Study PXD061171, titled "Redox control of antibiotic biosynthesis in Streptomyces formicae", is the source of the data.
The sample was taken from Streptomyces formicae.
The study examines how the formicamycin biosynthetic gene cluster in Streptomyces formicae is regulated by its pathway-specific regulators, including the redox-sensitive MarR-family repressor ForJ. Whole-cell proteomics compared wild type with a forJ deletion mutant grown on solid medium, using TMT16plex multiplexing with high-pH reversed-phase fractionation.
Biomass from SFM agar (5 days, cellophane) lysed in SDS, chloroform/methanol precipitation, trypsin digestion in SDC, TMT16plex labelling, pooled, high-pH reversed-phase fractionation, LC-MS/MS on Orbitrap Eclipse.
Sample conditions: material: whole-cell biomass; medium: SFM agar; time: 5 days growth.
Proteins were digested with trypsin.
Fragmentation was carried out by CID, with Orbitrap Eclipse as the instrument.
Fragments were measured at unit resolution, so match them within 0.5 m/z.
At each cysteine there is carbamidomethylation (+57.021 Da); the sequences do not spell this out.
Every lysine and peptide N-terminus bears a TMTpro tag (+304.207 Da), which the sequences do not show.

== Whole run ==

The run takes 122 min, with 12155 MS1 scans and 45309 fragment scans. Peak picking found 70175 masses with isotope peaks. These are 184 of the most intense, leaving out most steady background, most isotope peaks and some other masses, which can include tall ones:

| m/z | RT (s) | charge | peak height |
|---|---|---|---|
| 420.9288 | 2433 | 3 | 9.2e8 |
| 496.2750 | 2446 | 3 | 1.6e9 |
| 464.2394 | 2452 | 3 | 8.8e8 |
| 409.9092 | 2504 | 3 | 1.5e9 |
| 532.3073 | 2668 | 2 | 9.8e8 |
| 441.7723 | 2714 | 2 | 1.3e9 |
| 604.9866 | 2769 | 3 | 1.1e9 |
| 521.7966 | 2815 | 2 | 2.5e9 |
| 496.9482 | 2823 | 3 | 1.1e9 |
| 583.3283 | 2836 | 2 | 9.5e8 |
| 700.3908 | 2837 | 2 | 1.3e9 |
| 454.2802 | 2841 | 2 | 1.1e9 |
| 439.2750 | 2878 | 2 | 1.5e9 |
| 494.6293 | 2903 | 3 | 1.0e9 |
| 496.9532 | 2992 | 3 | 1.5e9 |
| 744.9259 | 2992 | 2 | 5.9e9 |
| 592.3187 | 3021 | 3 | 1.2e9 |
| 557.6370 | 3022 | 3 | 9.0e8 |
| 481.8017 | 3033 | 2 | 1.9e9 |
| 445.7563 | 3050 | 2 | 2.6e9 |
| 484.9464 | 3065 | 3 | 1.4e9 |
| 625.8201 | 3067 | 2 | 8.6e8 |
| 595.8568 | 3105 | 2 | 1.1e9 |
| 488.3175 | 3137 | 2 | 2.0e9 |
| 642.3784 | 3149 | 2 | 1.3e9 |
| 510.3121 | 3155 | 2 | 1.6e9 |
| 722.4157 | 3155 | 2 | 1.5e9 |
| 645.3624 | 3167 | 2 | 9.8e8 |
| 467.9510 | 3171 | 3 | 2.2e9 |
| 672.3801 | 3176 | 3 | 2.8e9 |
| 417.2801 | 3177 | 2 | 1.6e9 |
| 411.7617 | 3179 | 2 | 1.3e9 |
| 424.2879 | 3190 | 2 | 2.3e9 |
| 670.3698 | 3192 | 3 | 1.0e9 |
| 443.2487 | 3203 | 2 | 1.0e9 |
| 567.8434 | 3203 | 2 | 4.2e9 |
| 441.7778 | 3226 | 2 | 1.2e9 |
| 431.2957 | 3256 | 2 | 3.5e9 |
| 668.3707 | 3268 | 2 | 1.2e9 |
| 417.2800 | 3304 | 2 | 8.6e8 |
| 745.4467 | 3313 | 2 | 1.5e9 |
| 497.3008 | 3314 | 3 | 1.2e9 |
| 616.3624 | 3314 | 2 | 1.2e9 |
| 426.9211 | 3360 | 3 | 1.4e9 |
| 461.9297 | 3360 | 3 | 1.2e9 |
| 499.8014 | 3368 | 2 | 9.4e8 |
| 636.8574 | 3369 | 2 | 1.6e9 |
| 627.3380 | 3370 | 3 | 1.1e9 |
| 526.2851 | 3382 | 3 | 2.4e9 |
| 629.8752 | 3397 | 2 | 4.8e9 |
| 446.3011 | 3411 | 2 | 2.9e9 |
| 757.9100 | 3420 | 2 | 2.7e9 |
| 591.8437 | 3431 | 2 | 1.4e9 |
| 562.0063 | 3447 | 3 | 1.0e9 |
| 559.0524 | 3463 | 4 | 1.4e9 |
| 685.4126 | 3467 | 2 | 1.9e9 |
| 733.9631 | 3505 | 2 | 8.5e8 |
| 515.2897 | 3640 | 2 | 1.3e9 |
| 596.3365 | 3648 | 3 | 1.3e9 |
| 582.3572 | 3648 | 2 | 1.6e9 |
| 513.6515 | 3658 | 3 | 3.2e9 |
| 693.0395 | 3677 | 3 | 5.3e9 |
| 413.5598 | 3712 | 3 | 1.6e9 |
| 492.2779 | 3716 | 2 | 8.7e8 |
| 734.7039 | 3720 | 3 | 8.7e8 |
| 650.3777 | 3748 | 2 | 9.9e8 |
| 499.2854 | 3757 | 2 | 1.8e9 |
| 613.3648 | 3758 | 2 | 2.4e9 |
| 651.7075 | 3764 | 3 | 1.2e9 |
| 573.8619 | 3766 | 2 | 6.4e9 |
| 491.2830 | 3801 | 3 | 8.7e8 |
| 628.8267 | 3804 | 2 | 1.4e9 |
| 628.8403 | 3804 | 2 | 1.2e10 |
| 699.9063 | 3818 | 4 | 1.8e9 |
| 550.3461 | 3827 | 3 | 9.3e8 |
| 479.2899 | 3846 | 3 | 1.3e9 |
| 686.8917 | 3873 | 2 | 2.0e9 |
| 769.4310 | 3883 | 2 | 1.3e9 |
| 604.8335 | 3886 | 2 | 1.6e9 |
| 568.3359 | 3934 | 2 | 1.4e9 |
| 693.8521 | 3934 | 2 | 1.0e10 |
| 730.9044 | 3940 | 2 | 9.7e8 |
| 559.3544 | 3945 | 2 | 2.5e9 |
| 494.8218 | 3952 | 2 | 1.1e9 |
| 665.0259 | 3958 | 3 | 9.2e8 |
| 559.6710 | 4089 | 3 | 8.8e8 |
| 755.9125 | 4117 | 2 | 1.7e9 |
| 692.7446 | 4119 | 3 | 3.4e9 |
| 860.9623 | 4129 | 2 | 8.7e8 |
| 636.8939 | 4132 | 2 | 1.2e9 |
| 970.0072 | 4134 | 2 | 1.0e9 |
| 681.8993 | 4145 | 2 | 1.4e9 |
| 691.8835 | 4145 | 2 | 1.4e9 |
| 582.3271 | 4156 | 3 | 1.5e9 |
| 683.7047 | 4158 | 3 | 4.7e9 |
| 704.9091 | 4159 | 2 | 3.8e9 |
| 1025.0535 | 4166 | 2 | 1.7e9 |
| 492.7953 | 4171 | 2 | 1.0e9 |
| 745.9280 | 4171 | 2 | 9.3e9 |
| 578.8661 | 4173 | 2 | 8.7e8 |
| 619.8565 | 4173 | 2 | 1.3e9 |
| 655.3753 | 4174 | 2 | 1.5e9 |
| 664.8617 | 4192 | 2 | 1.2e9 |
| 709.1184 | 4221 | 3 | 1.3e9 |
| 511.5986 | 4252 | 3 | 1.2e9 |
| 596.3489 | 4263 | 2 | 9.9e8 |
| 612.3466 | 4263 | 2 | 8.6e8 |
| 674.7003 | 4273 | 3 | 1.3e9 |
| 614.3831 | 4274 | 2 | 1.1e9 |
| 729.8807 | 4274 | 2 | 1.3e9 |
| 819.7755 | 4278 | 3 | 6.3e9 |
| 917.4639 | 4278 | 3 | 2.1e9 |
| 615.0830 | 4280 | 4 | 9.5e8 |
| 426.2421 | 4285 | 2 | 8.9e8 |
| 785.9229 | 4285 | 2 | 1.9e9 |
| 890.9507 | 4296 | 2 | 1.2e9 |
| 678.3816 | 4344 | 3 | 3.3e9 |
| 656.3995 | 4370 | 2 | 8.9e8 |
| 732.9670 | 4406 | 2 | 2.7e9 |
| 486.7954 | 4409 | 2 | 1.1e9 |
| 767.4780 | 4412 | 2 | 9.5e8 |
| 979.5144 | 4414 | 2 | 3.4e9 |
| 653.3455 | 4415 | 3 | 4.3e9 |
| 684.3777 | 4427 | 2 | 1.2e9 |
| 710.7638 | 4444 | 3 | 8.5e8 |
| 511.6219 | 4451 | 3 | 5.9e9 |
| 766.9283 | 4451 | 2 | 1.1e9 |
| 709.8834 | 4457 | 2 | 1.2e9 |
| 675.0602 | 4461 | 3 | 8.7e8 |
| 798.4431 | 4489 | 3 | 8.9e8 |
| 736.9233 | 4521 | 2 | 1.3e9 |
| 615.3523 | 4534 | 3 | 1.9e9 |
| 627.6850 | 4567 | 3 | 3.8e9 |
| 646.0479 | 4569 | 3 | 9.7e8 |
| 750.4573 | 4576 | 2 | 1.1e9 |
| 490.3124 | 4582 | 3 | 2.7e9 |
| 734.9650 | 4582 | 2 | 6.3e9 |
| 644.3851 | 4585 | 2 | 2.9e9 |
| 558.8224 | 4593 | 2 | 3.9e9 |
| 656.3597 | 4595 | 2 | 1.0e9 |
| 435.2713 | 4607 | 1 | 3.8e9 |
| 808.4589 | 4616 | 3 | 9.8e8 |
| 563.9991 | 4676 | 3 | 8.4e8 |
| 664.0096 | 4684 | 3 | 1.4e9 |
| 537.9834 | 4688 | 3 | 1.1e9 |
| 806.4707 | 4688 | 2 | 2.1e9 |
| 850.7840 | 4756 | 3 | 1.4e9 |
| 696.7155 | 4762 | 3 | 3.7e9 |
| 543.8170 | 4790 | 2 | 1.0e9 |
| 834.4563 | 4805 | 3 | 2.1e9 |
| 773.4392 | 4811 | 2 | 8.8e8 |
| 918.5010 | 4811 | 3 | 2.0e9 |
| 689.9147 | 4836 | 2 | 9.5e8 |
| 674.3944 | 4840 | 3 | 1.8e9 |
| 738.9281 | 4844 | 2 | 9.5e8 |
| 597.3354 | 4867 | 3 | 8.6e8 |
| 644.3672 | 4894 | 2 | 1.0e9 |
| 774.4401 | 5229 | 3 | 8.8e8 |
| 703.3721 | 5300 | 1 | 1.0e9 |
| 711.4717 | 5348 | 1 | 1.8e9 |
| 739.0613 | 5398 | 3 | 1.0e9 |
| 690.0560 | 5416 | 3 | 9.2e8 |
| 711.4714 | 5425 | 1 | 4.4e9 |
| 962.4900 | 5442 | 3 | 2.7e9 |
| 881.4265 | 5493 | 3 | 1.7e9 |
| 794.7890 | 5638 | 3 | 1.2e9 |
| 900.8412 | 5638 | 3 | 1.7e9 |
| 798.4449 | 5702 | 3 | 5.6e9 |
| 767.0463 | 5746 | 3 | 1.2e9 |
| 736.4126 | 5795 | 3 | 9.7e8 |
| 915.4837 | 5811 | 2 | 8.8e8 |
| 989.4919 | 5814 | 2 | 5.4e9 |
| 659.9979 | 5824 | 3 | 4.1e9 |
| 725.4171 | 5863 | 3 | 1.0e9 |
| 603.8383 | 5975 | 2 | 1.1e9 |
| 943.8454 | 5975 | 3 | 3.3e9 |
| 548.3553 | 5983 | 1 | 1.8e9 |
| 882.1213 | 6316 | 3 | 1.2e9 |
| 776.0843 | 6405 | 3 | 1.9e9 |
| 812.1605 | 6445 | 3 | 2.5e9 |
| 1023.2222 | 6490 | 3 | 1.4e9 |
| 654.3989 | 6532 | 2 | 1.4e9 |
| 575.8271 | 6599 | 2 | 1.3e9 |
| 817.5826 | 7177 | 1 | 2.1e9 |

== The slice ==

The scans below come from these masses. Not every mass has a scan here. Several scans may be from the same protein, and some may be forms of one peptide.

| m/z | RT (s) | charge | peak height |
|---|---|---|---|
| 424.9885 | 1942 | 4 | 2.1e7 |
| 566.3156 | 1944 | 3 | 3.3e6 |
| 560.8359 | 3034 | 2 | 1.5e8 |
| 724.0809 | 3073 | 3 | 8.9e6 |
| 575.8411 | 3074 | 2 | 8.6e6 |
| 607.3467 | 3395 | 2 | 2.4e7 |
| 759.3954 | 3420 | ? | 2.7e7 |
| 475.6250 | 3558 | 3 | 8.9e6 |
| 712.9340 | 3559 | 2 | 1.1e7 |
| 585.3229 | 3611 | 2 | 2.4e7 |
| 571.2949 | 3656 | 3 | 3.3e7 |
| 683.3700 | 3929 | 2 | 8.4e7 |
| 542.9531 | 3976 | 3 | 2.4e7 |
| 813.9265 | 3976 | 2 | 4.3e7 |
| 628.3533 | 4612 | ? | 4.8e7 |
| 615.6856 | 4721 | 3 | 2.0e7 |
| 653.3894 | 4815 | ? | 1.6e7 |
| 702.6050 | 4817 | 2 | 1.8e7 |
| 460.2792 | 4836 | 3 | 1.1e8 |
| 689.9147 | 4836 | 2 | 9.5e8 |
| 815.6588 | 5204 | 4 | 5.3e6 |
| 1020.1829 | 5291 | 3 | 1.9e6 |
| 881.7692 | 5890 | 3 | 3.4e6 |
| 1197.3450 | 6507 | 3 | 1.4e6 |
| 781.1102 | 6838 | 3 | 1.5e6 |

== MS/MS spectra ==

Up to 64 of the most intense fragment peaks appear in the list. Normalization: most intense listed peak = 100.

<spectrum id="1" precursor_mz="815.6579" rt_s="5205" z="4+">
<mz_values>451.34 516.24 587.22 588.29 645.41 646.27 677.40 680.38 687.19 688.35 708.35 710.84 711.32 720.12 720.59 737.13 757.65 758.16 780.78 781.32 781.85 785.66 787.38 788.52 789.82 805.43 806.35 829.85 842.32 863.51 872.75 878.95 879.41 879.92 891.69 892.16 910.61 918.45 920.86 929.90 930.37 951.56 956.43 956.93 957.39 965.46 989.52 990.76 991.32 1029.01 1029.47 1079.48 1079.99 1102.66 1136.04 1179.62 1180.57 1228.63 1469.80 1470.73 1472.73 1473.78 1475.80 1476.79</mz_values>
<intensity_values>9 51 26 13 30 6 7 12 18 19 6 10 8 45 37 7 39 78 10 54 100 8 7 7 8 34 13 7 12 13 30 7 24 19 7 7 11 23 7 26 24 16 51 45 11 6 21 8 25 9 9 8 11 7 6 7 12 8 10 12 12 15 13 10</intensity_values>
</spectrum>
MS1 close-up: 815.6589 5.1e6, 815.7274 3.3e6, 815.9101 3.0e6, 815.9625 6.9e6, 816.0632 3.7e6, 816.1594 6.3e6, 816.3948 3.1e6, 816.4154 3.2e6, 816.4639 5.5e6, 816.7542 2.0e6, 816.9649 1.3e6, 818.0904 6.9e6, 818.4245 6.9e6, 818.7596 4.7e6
Peptide matches:
1. NAGEVAEEAYFHHELGVLALCGGQLDR 0.90
From: Uncharacterized protein (KY5_5504, A0A291QFY4)
Fragment matches:
mz,ion
645.41,y6
805.43,y7
918.45,y8
989.52,y9
1102.66,y10
1079.99,b17(2+)
720.12,b17(3+)
1136.04,b18(2+)
758.16,b18(3+)
781.85,b19(3+)
1228.63,b20(2+)
872.75,b21(3+)
910.61,b23(3+)
787.38,y7-H2O
677.40,y13-H2O(2+)
878.95,y16-H2O(2+)
646.27,y6 iso1
806.35,y7 iso1

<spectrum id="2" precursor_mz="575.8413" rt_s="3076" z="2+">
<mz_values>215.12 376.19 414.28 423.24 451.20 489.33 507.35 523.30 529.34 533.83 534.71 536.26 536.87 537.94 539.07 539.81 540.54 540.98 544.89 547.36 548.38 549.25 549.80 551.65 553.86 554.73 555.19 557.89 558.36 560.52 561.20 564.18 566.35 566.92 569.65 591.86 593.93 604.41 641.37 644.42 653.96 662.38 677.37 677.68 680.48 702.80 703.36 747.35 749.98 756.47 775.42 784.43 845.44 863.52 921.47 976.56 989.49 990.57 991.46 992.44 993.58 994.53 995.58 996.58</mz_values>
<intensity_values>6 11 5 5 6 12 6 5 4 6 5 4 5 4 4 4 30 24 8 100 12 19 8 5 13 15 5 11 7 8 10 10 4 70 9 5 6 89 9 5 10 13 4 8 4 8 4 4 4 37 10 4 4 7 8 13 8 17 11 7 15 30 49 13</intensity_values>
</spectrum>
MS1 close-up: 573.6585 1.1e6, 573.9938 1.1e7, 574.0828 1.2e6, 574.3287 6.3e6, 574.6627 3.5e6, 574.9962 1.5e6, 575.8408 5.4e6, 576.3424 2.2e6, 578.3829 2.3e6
Peptide matches:
1. ALDGTTIR 0.98
From: Putative secreted protein (KY5_2480, A0A291Q7H2)
Fragment matches:
mz,ion
547.36,y5
662.38,y6
775.42,y7
376.19,b1
489.33,b2
604.41,b3
863.52,b6
976.56,b7
529.34,y5-H2O
845.44,b6-H2O
566.92,parent-H2O(2+)
548.38,y5 iso1

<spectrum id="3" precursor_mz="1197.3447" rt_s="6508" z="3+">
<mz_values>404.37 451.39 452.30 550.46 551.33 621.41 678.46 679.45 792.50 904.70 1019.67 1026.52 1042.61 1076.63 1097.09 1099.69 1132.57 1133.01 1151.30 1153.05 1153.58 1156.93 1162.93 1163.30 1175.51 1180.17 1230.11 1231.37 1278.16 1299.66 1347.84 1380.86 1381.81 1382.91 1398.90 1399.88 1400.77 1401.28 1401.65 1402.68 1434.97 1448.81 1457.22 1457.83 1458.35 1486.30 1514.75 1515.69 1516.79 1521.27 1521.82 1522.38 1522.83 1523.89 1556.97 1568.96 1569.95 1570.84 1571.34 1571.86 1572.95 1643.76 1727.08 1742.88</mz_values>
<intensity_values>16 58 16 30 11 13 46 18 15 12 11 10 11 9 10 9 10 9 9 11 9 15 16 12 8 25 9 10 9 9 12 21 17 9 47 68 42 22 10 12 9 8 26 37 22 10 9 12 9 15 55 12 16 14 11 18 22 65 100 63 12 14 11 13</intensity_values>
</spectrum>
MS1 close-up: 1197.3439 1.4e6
Peptide matches:
1. VPELLDAGVTVGLGTDGAVSSNTLDLLGAVK 0.99
From: S-adenosylhomocysteine deaminase, Methylthioadenosine deaminase (KY5_1475, A0A291Q4R5)
Fragment matches:
mz,ion
451.39,y1
550.46,y2
621.41,y3
678.46,y4
904.70,y6
1019.67,y7
1347.84,y10
1434.97,y11
1521.82,y12
1097.09,y20(2+)
404.37,b1
1042.61,b7
1099.69,b8
1398.90,b11
1568.96,b13
1727.08,b15
1570.84,b30(2+)
1380.86,b11-H2O
452.30,y1 iso1
551.33,y2 iso1
679.45,y4 iso1
1381.81,b11-H2O iso1

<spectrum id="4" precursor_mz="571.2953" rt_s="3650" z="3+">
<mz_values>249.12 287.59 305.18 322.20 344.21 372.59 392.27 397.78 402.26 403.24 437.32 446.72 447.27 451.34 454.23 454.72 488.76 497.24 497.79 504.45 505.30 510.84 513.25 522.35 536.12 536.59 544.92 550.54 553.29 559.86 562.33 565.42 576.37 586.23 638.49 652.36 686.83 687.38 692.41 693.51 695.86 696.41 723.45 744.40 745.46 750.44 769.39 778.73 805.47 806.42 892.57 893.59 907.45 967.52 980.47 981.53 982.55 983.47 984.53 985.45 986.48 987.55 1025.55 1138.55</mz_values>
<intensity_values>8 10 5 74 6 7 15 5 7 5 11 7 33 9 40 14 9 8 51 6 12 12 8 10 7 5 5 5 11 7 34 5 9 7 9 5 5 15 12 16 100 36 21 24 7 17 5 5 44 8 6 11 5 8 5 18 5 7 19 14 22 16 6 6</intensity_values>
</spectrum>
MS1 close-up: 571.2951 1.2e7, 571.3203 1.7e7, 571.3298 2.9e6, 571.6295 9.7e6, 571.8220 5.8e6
Peptide matches:
1. TVANDYGLHDFR 0.99
From: 2-hydroxyhepta-2,4-diene-1,7-dioate isomerase (KY5_2588c, A0A291Q7V5)
Fragment matches:
mz,ion
322.20,y2
437.32,y3
287.59,y4(2+)
687.38,y5
344.21,y5(2+)
744.40,y6
249.12,y6(3+)
907.45,y7
454.23,y7(2+)
505.30,b2
576.37,b3
805.47,b5
1025.55,b7
513.25,b7(2+)
1138.55,b8
638.49,b9(2+)
695.86,b10(2+)
769.39,b11(2+)
305.18,y2-NH3
559.86,y9-H2O(2+)
504.45,b7-H2O(2+)
686.83,b10-H2O(2+)
745.46,y6 iso1
806.42,b5 iso1

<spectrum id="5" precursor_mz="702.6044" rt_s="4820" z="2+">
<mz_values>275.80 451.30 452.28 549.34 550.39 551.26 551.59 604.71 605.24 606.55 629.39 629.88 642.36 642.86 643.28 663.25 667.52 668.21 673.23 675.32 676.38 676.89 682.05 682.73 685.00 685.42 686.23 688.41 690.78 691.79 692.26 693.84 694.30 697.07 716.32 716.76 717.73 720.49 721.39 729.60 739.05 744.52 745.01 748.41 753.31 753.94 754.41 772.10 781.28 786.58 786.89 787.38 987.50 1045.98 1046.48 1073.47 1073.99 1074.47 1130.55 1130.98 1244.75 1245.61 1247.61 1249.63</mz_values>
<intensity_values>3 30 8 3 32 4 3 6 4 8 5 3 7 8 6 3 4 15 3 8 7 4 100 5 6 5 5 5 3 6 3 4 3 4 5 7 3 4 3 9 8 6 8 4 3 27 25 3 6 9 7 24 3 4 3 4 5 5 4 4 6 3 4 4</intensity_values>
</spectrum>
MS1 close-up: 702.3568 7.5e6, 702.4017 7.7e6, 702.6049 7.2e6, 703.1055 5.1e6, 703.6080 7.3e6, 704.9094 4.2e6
Peptide matches: not identified

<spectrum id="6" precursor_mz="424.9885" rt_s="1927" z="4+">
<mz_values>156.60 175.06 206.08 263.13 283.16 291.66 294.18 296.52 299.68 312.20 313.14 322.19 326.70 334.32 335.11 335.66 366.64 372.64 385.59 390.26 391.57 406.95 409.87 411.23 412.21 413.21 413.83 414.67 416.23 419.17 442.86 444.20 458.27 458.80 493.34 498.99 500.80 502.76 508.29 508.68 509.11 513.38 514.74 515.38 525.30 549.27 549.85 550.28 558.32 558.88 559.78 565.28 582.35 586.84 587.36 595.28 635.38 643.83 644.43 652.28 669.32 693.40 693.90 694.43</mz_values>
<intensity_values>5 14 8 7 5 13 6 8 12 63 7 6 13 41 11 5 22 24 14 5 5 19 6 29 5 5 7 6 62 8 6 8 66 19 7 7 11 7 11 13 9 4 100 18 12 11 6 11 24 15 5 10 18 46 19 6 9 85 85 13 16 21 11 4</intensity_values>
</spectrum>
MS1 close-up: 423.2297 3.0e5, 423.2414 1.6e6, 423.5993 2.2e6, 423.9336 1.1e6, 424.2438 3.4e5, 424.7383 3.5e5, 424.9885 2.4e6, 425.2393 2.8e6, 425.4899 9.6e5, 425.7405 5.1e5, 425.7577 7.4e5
Peptide matches:
1. HRPGYISGNVHR 0.99
From: Antibiotic biosynthesis monooxygenase domain protein (KY5_6673, A0A291QJ06)
Fragment matches:
mz,ion
175.06,y1
312.20,y2
156.60,y2(2+)
411.23,y3
206.08,y3(2+)
525.30,y4
263.13,y4(2+)
582.35,y5
291.66,y5(2+)
669.32,y6
550.28,y10(2+)
299.68,b2(2+)
458.27,b5(2+)
514.74,b6(2+)
558.32,b7(2+)
586.84,b8(2+)
643.83,b9(2+)
693.40,b10(2+)
294.18,y2-H2O
565.28,y5-NH3
652.28,y6-NH3
549.27,b7-H2O(2+)
508.29,y4-NH3 or b11(3+)
412.21,y3 iso1

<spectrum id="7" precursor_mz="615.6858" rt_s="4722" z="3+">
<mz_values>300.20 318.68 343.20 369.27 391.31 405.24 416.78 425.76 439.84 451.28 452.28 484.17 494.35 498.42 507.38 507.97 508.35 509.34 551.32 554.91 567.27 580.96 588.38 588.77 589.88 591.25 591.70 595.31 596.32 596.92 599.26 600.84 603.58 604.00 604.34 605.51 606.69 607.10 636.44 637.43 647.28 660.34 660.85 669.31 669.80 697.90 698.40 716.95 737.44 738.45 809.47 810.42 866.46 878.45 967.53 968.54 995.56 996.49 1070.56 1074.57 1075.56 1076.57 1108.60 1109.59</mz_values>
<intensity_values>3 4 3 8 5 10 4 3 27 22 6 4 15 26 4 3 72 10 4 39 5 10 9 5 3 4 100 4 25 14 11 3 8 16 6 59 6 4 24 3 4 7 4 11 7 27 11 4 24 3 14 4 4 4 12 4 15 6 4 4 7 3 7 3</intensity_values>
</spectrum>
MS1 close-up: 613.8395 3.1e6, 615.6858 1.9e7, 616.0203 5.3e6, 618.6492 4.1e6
Peptide matches:
1. FM(+15.99)PIGELTQGK 0.99
From: Antibiotic biosynthesis monooxygenase domain protein (KY5_6673, A0A291QJ06)
Fragment matches:
mz,ion
451.28,y1
508.35,y2
636.44,y3
318.68,y3(2+)
737.44,y4
369.27,y4(2+)
425.76,y5(2+)
599.26,b2
809.47,b4
405.24,b4(2+)
866.46,b5
995.56,b6
498.42,b6(2+)
1108.60,b7
554.91,b7(2+)
605.51,b8(2+)
669.31,b9(2+)
596.32,b8-H2O(2+)
509.34,y2 iso1
637.43,y3 iso1
738.45,y4 iso1
810.42,b4 iso1
996.49,b6 iso1
1109.59,b7 iso1

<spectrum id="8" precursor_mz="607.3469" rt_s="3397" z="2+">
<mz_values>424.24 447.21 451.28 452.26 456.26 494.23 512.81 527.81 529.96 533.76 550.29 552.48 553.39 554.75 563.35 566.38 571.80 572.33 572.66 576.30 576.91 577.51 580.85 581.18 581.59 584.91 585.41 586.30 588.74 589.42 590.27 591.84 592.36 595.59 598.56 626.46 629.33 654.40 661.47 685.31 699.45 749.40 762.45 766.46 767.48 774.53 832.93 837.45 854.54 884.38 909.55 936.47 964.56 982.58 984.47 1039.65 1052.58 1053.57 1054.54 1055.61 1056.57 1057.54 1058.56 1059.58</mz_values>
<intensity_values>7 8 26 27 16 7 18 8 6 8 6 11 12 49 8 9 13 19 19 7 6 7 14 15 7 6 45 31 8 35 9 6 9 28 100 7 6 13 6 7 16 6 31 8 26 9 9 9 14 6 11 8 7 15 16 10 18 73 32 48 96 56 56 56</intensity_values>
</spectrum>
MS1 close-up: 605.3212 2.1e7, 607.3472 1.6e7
Peptide matches:
1. FTTISQGR 0.99
From: Putative secreted protein (KY5_2480, A0A291Q7H2)
Fragment matches:
mz,ion
447.21,y4
661.47,y6
762.45,y7
452.26,b1
553.39,b2
654.40,b3
767.48,b4
854.54,b5
982.58,b6
1039.65,b7
749.40,b4-H2O
964.56,b6-H2O
424.24,a1
626.46,a3
598.56,parent-H2O(2+)

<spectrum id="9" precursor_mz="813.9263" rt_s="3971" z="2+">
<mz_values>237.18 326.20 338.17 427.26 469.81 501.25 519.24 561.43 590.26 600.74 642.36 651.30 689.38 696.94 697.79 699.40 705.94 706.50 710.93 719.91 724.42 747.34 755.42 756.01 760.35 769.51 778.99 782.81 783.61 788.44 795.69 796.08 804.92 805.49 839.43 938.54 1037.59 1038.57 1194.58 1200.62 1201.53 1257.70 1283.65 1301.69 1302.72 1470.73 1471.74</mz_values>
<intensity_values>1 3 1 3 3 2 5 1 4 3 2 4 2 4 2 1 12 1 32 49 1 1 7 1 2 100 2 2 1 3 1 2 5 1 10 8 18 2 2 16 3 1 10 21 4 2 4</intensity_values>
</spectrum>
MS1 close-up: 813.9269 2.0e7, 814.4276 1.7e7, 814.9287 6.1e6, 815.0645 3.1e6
Peptide matches:
1. QGAYDVVYTHVA 0.99
From: Antibiotic biosynthesis monooxygenase domain protein (KY5_6673, A0A291QJ06)
Fragment matches:
mz,ion
326.20,y3
427.26,y4
590.26,y5
689.38,y6
788.44,y7
724.42,b4
839.43,b5
938.54,b6
1037.59,b7
1200.62,b8
1301.69,b9
719.91,b10(2+)
769.51,b11(2+)
1283.65,b9-H2O
710.93,b10-H2O(2+)
804.92,parent-H2O(2+)
1038.57,b7 iso1
1201.53,b8 iso1
1302.72,b9 iso1

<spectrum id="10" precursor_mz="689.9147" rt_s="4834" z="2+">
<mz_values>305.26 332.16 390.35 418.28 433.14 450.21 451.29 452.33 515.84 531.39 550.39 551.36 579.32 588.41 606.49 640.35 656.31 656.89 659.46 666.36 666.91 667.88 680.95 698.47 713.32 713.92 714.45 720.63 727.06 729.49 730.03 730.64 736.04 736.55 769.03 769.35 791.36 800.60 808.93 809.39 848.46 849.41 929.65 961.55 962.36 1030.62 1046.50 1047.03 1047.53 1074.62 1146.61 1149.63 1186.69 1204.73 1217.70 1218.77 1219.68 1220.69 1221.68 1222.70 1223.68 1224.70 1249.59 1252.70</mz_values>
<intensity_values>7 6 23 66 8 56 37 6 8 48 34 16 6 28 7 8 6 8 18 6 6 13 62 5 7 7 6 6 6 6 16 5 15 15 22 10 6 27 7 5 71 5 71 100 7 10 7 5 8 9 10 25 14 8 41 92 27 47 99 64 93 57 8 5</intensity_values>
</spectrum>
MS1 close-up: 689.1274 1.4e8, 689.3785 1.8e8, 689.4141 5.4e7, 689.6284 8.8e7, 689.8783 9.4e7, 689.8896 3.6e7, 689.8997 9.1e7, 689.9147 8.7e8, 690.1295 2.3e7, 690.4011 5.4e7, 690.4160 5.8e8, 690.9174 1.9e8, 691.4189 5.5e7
Peptide matches:
1. LIGVLETSSR 0.99
From: Putative secreted protein (KY5_2480, A0A291Q7H2)
Fragment matches:
mz,ion
450.21,y4
579.32,y5
791.36,y7
848.46,y8
961.55,y9
418.28,b1
531.39,b2
588.41,b3
800.60,b5
929.65,b6
1030.62,b7
1204.73,b9
332.16,y3-NH3
433.14,y4-NH3
1186.69,b9-H2O
390.35,a1
659.46,a4
680.95,parent-H2O(2+)
849.41,y8 iso1
962.36,y9 iso1

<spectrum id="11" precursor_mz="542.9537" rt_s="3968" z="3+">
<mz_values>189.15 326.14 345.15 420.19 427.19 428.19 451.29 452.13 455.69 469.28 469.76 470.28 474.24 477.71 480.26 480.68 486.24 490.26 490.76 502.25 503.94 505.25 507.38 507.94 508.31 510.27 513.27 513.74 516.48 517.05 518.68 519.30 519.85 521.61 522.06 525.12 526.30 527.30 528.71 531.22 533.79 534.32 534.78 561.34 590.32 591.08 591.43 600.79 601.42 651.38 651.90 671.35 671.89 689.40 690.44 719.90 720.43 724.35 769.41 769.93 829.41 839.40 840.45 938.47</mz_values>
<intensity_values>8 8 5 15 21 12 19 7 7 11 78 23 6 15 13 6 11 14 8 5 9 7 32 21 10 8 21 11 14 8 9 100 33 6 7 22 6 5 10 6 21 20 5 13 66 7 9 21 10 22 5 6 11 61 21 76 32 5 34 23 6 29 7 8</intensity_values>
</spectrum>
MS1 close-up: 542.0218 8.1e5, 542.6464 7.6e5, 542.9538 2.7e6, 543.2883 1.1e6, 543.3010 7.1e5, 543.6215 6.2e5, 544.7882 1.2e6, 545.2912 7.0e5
Same neutral mass as scan 9, at another charge and at about the same time. Shared peaks include scan 9's b5, b6, b10(2+), b11(2+), y3, y4, y5 and y6.
Peptide matches:
1. QGAYDVVYTHVA 0.99
From: Antibiotic biosynthesis monooxygenase domain protein (KY5_6673, A0A291QJ06)
Fragment matches:
mz,ion
189.15,y2
326.14,y3
427.19,y4
590.32,y5
689.40,y6
345.15,y6(2+)
533.79,y9(2+)
490.26,b2
561.34,b3
724.35,b4
839.40,b5
938.47,b6
469.76,b6(2+)
519.30,b7(2+)
600.79,b8(2+)
651.38,b9(2+)
719.90,b10(2+)
769.41,b11(2+)
671.35,y6-H2O
510.27,b7-H2O(2+)
690.44,y6 iso1
840.45,b5 iso1

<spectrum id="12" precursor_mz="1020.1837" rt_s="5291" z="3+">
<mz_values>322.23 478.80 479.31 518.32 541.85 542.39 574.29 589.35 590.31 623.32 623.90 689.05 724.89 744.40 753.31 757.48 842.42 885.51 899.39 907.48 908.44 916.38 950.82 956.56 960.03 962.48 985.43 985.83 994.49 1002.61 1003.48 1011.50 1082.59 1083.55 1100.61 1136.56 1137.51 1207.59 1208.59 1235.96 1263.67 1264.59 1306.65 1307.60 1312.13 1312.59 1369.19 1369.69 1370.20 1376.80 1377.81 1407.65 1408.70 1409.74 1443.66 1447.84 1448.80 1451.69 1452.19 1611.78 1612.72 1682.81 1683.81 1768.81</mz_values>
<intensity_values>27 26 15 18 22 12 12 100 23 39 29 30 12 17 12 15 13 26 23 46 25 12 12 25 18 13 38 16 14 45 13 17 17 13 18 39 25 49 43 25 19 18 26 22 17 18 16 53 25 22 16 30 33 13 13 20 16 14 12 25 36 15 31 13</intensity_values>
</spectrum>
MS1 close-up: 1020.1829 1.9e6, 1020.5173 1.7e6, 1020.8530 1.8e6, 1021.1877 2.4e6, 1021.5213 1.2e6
Relative to scan 4, this peptide measures about 1346.67 Da heavier. The peaks in common include scan 4's y2, y6 and y7. Shifted by that mass, divided by the ion's charge: that scan's b10(2+) to 1369.19 (b24(2+) here).
Peptide matches:
1. NVAPAQAGSYIAGFTVANDYGLHDFR 0.99
From: 2-hydroxyhepta-2,4-diene-1,7-dioate isomerase (KY5_2588c, A0A291Q7V5)
Fragment matches:
mz,ion
322.23,y2
574.29,y4
744.40,y6
907.48,y7
1136.56,y9
1207.59,y10
1306.65,y11
1407.65,y12
1611.78,y14
1682.81,y15
1235.96,y23(2+)
518.32,b2
589.35,b3
757.48,b5
885.51,b6
956.56,b7
478.80,b7(2+)
1100.61,b9
1263.67,b10
1376.80,b11
689.05,b11(2+)
1447.84,b12
753.31,b13(2+)
1369.19,b24(2+)
1082.59,b9-H2O
590.31,b3 iso1
908.44,y7 iso1
1137.51,y9 iso1
1208.59,y10 iso1
1264.59,b10 iso1
1307.60,y11 iso1
1377.81,b11 iso1
1408.70,y12 iso1
1448.80,b12 iso1

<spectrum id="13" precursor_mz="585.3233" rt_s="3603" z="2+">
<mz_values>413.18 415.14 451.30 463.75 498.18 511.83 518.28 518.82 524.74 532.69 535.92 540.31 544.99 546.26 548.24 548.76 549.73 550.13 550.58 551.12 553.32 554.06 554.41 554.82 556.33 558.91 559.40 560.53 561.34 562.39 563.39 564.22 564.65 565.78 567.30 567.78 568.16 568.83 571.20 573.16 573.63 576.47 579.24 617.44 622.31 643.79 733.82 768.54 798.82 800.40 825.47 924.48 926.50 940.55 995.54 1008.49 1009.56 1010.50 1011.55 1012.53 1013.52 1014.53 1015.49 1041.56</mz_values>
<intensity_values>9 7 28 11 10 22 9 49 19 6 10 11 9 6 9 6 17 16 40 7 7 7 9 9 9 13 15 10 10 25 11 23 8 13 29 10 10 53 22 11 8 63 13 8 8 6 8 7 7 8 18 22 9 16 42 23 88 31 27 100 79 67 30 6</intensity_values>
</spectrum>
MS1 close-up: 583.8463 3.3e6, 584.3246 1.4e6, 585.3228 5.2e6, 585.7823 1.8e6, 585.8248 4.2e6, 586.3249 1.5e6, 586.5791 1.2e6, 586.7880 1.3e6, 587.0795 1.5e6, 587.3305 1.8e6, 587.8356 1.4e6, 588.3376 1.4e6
Peptide matches:
1. GWGYGVAR 0.90
From: Putative secreted/membrane protein (KY5_5493, A0A291QFN2)
Fragment matches:
mz,ion
622.31,y6
548.24,b2
768.54,b4
825.47,b5
924.48,b6
995.54,b7
576.47,parent-H2O(2+)

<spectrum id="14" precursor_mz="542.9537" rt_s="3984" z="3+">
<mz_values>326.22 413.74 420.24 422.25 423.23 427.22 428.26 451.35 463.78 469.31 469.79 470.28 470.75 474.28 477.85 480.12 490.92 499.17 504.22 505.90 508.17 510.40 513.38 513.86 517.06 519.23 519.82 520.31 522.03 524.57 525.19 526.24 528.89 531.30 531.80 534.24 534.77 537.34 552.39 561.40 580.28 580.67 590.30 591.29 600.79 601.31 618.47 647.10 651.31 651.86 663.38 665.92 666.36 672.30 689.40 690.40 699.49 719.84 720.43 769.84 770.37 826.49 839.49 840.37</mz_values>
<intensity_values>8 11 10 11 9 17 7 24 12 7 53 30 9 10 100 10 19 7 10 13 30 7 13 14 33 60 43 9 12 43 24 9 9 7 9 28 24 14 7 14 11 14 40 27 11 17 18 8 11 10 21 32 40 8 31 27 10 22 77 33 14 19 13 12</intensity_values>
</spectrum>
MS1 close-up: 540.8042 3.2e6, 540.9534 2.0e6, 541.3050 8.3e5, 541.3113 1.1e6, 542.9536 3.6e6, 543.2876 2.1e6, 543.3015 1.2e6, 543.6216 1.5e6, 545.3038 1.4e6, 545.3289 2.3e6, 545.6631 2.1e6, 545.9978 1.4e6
The same precursor as scan 11 and at about the same time. Shared peaks include that scan's b8(2+), b9(2+), b10(2+), b11(2+), y3, y4, y5 and y6.
Peptide matches:
1. QGAYDVVYTHVA 0.99
From: Antibiotic biosynthesis monooxygenase domain protein (KY5_6673, A0A291QJ06)
Fragment matches:
mz,ion
326.22,y3
427.22,y4
590.30,y5
689.40,y6
561.40,b3
839.49,b5
469.79,b6(2+)
519.23,b7(2+)
600.79,b8(2+)
651.31,b9(2+)
719.84,b10(2+)
769.84,b11(2+)
510.40,b7-H2O(2+)

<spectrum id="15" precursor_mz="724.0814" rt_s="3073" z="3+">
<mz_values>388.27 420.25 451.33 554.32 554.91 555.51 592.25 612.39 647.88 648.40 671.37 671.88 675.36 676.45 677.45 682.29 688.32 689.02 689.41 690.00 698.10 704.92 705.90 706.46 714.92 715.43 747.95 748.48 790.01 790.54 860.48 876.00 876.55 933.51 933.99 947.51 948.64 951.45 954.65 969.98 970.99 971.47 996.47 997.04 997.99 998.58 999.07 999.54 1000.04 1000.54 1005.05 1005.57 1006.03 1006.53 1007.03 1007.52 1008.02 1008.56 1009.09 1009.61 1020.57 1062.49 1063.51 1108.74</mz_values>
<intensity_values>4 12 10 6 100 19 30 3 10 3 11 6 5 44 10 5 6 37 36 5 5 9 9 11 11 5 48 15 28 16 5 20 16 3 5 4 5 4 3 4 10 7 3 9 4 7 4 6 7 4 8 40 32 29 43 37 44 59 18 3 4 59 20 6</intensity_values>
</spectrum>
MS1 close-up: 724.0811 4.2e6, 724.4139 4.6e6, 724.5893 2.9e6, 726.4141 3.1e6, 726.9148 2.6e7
Peptide matches:
1. DGDGLNADKPQK 0.99
From: Uncharacterized protein (KY5_5504, A0A291QFY4)
Fragment matches:
mz,ion
451.33,y1
676.45,y3
1108.74,y4
554.91,y4(2+)
612.39,y5(2+)
647.88,y6(2+)
704.92,y7(2+)
790.01,y9(2+)
876.00,y11(2+)
420.25,b1
592.25,b3
947.51,b7
1062.49,b8
747.95,b9(2+)
860.48,b11(2+)
677.45,y3 iso1
1063.51,b8 iso1

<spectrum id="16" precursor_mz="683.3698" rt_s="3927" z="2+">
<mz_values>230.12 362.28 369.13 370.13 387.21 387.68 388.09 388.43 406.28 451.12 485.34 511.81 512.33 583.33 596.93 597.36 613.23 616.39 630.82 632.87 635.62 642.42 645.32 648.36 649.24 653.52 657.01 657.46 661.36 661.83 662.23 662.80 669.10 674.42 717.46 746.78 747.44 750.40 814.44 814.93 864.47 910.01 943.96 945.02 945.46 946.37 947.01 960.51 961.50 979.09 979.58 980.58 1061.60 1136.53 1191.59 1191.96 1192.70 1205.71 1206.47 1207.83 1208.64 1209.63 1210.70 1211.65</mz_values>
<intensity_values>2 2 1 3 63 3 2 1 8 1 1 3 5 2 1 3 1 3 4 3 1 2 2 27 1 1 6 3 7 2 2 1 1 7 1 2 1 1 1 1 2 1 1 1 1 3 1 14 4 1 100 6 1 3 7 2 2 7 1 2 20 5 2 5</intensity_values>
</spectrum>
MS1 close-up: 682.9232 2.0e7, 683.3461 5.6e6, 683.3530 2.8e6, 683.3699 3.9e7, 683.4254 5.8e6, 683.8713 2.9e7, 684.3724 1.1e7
Peptide matches:
1. TPITFDPDR 0.98
From: Spore coat protein A (KY5_6301, A0A291QHW4)
Fragment matches:
mz,ion
387.21,y3
960.51,y8
406.28,b1
616.39,b3
979.58,b6
1191.59,b8
370.13,y3-NH3
674.42,parent-H2O(2+)
980.58,b6 iso1

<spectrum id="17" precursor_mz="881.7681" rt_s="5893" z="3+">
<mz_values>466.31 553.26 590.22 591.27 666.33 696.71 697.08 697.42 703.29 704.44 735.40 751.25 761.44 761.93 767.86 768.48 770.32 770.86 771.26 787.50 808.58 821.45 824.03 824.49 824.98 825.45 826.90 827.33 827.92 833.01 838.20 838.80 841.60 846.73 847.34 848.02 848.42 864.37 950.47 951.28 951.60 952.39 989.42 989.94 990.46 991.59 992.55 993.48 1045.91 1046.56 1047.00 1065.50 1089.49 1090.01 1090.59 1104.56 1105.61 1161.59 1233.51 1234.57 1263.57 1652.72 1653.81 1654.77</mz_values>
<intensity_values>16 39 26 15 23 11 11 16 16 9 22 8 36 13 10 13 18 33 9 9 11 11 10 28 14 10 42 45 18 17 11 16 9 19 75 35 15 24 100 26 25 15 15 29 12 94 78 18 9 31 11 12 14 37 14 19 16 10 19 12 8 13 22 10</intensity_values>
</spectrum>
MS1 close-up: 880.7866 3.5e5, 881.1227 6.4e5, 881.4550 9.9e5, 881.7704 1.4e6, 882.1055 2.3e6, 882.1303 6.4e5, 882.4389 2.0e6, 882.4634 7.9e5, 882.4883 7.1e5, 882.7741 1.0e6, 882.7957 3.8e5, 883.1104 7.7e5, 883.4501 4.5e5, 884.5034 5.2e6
Peptide matches:
1. VGECAEPDTFELPEVLSGSFR 0.99
From: Spore coat protein A (KY5_6301, A0A291QHW4)
Fragment matches:
mz,ion
466.31,y4
553.26,y5
666.33,y6
991.59,y9
1104.56,y10
1233.51,y11
847.34,y15(2+)
590.22,b3
821.45,b5
950.47,b6
1263.57,b9
770.32,b11(2+)
1652.72,b12
827.33,b12(2+)
989.94,b15(2+)
1045.91,b16(2+)
1090.01,b17(2+)
1161.59,b19(2+)
761.44,b11-H2O(2+)
951.28,b6 iso1
1105.61,y10 iso1
1234.57,y11 iso1

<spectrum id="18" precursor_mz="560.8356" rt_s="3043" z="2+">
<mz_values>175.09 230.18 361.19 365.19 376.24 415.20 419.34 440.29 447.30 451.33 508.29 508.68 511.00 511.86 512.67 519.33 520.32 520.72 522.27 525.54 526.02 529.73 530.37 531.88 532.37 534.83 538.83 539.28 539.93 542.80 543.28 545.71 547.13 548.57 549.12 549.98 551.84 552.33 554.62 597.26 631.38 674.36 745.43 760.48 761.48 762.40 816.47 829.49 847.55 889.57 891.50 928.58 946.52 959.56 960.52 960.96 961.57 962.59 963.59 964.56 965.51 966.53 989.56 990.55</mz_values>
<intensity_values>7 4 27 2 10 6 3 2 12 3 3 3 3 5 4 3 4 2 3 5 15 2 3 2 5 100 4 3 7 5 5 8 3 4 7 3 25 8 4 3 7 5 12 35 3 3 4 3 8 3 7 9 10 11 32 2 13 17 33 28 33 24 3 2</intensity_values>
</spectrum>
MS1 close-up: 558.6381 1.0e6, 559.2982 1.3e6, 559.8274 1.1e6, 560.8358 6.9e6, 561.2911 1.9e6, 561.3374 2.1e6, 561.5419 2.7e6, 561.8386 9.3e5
Peptide matches:
1. AAIAESVR 0.99
From: S-adenosylhomocysteine deaminase, Methylthioadenosine deaminase (KY5_1475, A0A291Q4R5)
Fragment matches:
mz,ion
175.09,y1
361.19,y3
674.36,y6
745.43,y7
376.24,b1
447.30,b2
631.38,b4
760.48,b5
847.55,b6
946.52,b7
543.28,y5-H2O
829.49,b6-H2O
928.58,b7-H2O
419.34,a2
532.37,a3
551.84,parent-H2O(2+)
761.48,b5 iso1

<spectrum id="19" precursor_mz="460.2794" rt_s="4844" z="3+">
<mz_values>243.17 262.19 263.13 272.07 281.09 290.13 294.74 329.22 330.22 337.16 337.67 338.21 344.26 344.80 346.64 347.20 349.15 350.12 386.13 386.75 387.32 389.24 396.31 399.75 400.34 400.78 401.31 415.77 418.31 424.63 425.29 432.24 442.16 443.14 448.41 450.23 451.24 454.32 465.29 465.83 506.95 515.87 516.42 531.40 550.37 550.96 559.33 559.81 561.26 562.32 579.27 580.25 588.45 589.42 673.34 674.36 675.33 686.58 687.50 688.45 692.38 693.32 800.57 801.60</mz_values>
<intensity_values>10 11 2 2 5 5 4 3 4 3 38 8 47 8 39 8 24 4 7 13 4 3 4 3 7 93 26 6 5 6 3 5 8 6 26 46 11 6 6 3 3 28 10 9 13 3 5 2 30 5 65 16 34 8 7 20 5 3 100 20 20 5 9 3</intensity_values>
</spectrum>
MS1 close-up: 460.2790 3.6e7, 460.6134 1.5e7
The same neutral mass as scan 10, in a different charge state and at about the same time. The peaks in common include scan 10's b1, b2, b3, b5, y4 and y5.
Peptide matches:
1. LIGVLETSSR 0.99
From: Putative secreted protein (KY5_2480, A0A291Q7H2)
Fragment matches:
mz,ion
262.19,y2
349.15,y3
450.23,y4
579.27,y5
290.13,y5(2+)
692.38,y6
346.64,y6(2+)
396.31,y7(2+)
418.31,b1
531.40,b2
588.45,b3
687.50,b4
800.57,b5
400.78,b5(2+)
465.29,b6(2+)
515.87,b7(2+)
559.33,b8(2+)
432.24,y4-H2O
561.26,y5-H2O
674.36,y6-H2O
550.37,b8-H2O(2+)
350.12,y3 iso1
451.24,y4 iso1
562.32,y5-H2O iso1
580.25,y5 iso1
589.42,b3 iso1
688.45,b4 iso1
693.32,y6 iso1
801.60,b5 iso1

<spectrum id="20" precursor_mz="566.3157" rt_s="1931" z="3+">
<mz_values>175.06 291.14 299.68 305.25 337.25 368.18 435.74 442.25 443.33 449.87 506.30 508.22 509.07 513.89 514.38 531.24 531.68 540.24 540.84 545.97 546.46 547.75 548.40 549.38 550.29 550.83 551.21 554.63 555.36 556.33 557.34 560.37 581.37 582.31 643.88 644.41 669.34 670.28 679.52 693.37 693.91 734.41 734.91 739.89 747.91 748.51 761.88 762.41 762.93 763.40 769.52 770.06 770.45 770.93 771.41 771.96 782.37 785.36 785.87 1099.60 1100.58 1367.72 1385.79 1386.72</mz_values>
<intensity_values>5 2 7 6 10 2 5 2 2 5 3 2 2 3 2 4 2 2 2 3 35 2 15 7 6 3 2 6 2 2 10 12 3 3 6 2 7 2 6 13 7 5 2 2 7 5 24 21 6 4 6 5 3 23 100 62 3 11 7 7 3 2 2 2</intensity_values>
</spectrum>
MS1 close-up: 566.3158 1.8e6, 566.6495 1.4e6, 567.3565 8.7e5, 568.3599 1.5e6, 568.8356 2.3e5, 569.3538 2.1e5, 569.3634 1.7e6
The same neutral mass as scan 6, in a different charge state and at about the same time. Recurring here: that scan's b2(2+), b9(2+), b10(2+), y1 and y6.
Peptide matches:
1. HRPGYISGNVHR 0.99
From: Antibiotic biosynthesis monooxygenase domain protein (KY5_6673, A0A291QJ06)
Fragment matches:
mz,ion
175.06,y1
669.34,y6
782.37,y7
1099.60,y10
442.25,b1
299.68,b2(2+)
643.88,b9(2+)
1385.79,b10
693.37,b10(2+)
761.88,b11(2+)
581.37,b2-NH3
734.41,b4-H2O
1367.72,b10-H2O
560.37,parent-H2O(3+)
670.28,y6 iso1
1100.58,y10 iso1
1386.72,b10 iso1

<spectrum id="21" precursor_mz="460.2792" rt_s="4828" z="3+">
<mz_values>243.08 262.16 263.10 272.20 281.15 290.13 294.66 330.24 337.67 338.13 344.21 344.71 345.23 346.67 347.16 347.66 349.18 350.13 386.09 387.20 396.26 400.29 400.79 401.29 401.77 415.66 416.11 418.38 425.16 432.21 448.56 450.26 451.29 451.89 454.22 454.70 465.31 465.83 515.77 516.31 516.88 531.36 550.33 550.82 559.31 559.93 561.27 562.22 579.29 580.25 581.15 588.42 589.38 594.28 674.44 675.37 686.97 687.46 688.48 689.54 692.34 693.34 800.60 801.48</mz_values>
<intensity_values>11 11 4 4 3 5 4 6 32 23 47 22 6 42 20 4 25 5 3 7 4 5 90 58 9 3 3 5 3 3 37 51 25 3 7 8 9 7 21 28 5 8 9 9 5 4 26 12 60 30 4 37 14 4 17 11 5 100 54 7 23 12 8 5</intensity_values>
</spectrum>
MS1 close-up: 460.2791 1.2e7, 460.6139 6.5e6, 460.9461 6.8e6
Same precursor as scan 19 and at about the same time. The peaks in common include scan 19's y2, y3, y4, y5, y5(2+), y6, y6(2+) and y7(2+).
Peptide matches:
1. LIGVLETSSR 0.99
From: Putative secreted protein (KY5_2480, A0A291Q7H2)
Fragment matches:
mz,ion
262.16,y2
349.18,y3
450.26,y4
579.29,y5
290.13,y5(2+)
692.34,y6
346.67,y6(2+)
396.26,y7(2+)
418.38,b1
531.36,b2
588.42,b3
687.46,b4
800.60,b5
400.79,b5(2+)
465.31,b6(2+)
516.31,b7(2+)
559.31,b8(2+)
432.21,y4-H2O
561.27,y5-H2O
550.33,b8-H2O(2+)
350.13,y3 iso1
562.22,y5-H2O iso1
580.25,y5 iso1
589.38,b3 iso1
688.48,b4 iso1
693.34,y6 iso1
801.48,b5 iso1

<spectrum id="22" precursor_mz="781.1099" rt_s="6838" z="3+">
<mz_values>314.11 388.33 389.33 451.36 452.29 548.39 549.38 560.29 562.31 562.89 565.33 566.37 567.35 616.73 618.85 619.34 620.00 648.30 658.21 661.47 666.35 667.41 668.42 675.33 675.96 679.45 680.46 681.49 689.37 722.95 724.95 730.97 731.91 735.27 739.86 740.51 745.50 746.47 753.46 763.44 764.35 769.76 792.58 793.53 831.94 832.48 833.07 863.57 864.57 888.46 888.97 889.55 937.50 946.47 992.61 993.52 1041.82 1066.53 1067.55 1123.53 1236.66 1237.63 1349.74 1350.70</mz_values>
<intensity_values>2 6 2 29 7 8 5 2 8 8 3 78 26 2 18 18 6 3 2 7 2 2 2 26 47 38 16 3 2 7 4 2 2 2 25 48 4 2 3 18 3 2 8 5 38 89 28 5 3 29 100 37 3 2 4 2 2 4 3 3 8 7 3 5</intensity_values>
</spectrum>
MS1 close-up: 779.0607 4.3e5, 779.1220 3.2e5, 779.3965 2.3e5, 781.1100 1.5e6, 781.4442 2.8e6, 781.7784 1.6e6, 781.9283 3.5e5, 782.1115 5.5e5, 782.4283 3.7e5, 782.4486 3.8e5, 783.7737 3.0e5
Peptide matches:
1. AFDLDAEGLIEALIDK 0.99
From: NYN domain-containing protein (KY5_5271, A0A291QF01)
Fragment matches:
mz,ion
451.36,y1
566.37,y2
679.45,y3
792.58,y4
863.57,y5
992.61,y6
937.50,b6
1066.53,b7
1123.53,b8
562.31,b8(2+)
1236.66,b9
618.85,b9(2+)
1349.74,b10
675.33,b10(2+)
739.86,b11(2+)
831.94,b13(2+)
888.97,b14(2+)
548.39,y2-H2O
661.47,y3-H2O
666.35,b10-H2O(2+)
730.97,b11-H2O(2+)
452.29,y1 iso1
567.35,y2 iso1
680.46,y3 iso1
864.57,y5 iso1
993.52,y6 iso1
1067.55,b7 iso1
1237.63,b9 iso1

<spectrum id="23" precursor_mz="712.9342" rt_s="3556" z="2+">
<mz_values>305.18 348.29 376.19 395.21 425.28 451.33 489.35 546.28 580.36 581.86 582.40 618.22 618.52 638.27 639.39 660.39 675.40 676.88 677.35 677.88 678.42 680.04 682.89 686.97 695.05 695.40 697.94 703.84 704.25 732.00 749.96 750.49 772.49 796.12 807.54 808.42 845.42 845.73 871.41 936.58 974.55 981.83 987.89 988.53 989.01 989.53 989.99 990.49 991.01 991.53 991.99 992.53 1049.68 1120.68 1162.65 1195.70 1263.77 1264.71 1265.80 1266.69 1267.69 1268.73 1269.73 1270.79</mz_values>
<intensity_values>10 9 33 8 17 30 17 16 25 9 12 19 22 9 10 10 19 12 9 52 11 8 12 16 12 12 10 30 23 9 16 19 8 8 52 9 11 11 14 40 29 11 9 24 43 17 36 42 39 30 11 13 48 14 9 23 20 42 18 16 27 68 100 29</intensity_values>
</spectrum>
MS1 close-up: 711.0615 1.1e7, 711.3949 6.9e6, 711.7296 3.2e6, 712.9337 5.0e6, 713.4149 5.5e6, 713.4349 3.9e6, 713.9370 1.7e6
Peptide matches:
1. AIEENIK 0.90
From: Probable sugar-binding periplasmic protein (J4032_30445, A0ABY3WRE2)
Fragment matches:
mz,ion
451.33,y1
678.42,y3
807.54,y4
936.58,y5
1049.68,y6
376.19,b1
489.35,b2
618.52,b3
974.55,b6
660.39,y3-H2O
348.29,a1
703.84,parent-H2O(2+)
808.42,y4 iso1

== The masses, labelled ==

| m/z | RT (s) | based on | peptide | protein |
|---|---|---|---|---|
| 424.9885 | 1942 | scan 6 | HRPGYISGNVHR | Antibiotic biosynthesis monooxygenase domain protein (A0A291QJ06) |
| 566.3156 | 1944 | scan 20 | HRPGYISGNVHR | Antibiotic biosynthesis monooxygenase domain protein (A0A291QJ06) |
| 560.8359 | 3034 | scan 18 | AAIAESVR | S-adenosylhomocysteine deaminase, Methylthioadenosine deaminase (A0A291Q4R5) |
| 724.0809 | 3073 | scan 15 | DGDGLNADKPQK | Uncharacterized protein (A0A291QFY4) |
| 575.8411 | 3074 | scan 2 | ALDGTTIR | Putative secreted protein (A0A291Q7H2) |
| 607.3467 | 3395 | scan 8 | FTTISQGR | Putative secreted protein (A0A291Q7H2) |
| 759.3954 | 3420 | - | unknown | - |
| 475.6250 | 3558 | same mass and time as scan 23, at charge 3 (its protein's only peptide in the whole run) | AIEENIK | Probable sugar-binding periplasmic protein (A0ABY3WRE2) (rests on one peptide) |
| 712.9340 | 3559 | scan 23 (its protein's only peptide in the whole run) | AIEENIK | Probable sugar-binding periplasmic protein (A0ABY3WRE2) (rests on one peptide) |
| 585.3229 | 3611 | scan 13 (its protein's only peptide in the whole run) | GWGYGVAR | Putative secreted/membrane protein (A0A291QFN2) (rests on one peptide) |
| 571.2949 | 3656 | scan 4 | TVANDYGLHDFR | 2-hydroxyhepta-2,4-diene-1,7-dioate isomerase (A0A291Q7V5) |
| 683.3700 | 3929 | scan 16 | TPITFDPDR | Spore coat protein A (A0A291QHW4) |
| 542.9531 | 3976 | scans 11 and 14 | QGAYDVVYTHVA | Antibiotic biosynthesis monooxygenase domain protein (A0A291QJ06) |
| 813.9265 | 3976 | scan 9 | QGAYDVVYTHVA | Antibiotic biosynthesis monooxygenase domain protein (A0A291QJ06) |
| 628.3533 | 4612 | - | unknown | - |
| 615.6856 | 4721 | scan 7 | FM(+15.99)PIGELTQGK | Antibiotic biosynthesis monooxygenase domain protein (A0A291QJ06) |
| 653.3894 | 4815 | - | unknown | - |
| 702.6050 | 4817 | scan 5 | unknown | - |
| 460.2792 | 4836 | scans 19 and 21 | LIGVLETSSR | Putative secreted protein (A0A291Q7H2) |
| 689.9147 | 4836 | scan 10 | LIGVLETSSR | Putative secreted protein (A0A291Q7H2) |
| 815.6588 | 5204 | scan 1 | NAGEVAEEAYFHHELGVLALCGGQLDR | Uncharacterized protein (A0A291QFY4) |
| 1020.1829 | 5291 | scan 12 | NVAPAQAGSYIAGFTVANDYGLHDFR | 2-hydroxyhepta-2,4-diene-1,7-dioate isomerase (A0A291Q7V5) |
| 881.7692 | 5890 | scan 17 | VGECAEPDTFELPEVLSGSFR | Spore coat protein A (A0A291QHW4) |
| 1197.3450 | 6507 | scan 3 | VPELLDAGVTVGLGTDGAVSSNTLDLLGAVK | S-adenosylhomocysteine deaminase, Methylthioadenosine deaminase (A0A291Q4R5) |
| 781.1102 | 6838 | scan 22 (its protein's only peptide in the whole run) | AFDLDAEGLIEALIDK | NYN domain-containing protein (A0A291QF01) (rests on one peptide) |

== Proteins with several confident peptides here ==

- Scans 1 and 15: 2 peptides of Uncharacterized protein (KY5_5504, A0A291QFY4). These scans cover residues 512-538 and 692-703 of its 830 residues.
- Scans 2, 8, 10, 19 and 21: 3 peptides of Putative secreted protein (KY5_2480, A0A291Q7H2). These scans cover residues 140-149, 192-199 and 238-245 of its 416 residues.
- Scans 3 and 18: 2 peptides of S-adenosylhomocysteine deaminase, Methylthioadenosine deaminase (KY5_1475, A0A291Q4R5). These scans cover residues 123-130 and 302-332 of its 451 residues.
- Scans 4 and 12: 2 peptides of 2-hydroxyhepta-2,4-diene-1,7-dioate isomerase (KY5_2588c, A0A291Q7V5). These scans cover residues 117-142 of its 287 residues.
- Scans 6, 7, 9, 11, 14 and 20: 3 peptides of Antibiotic biosynthesis monooxygenase domain protein (KY5_6673, A0A291QJ06). These scans cover residues 41-52 and 84-106 of its 119 residues.
- Scans 16 and 17: 2 peptides of Spore coat protein A (KY5_6301, A0A291QHW4). These scans cover residues 403-423 and 551-559 of its 637 residues.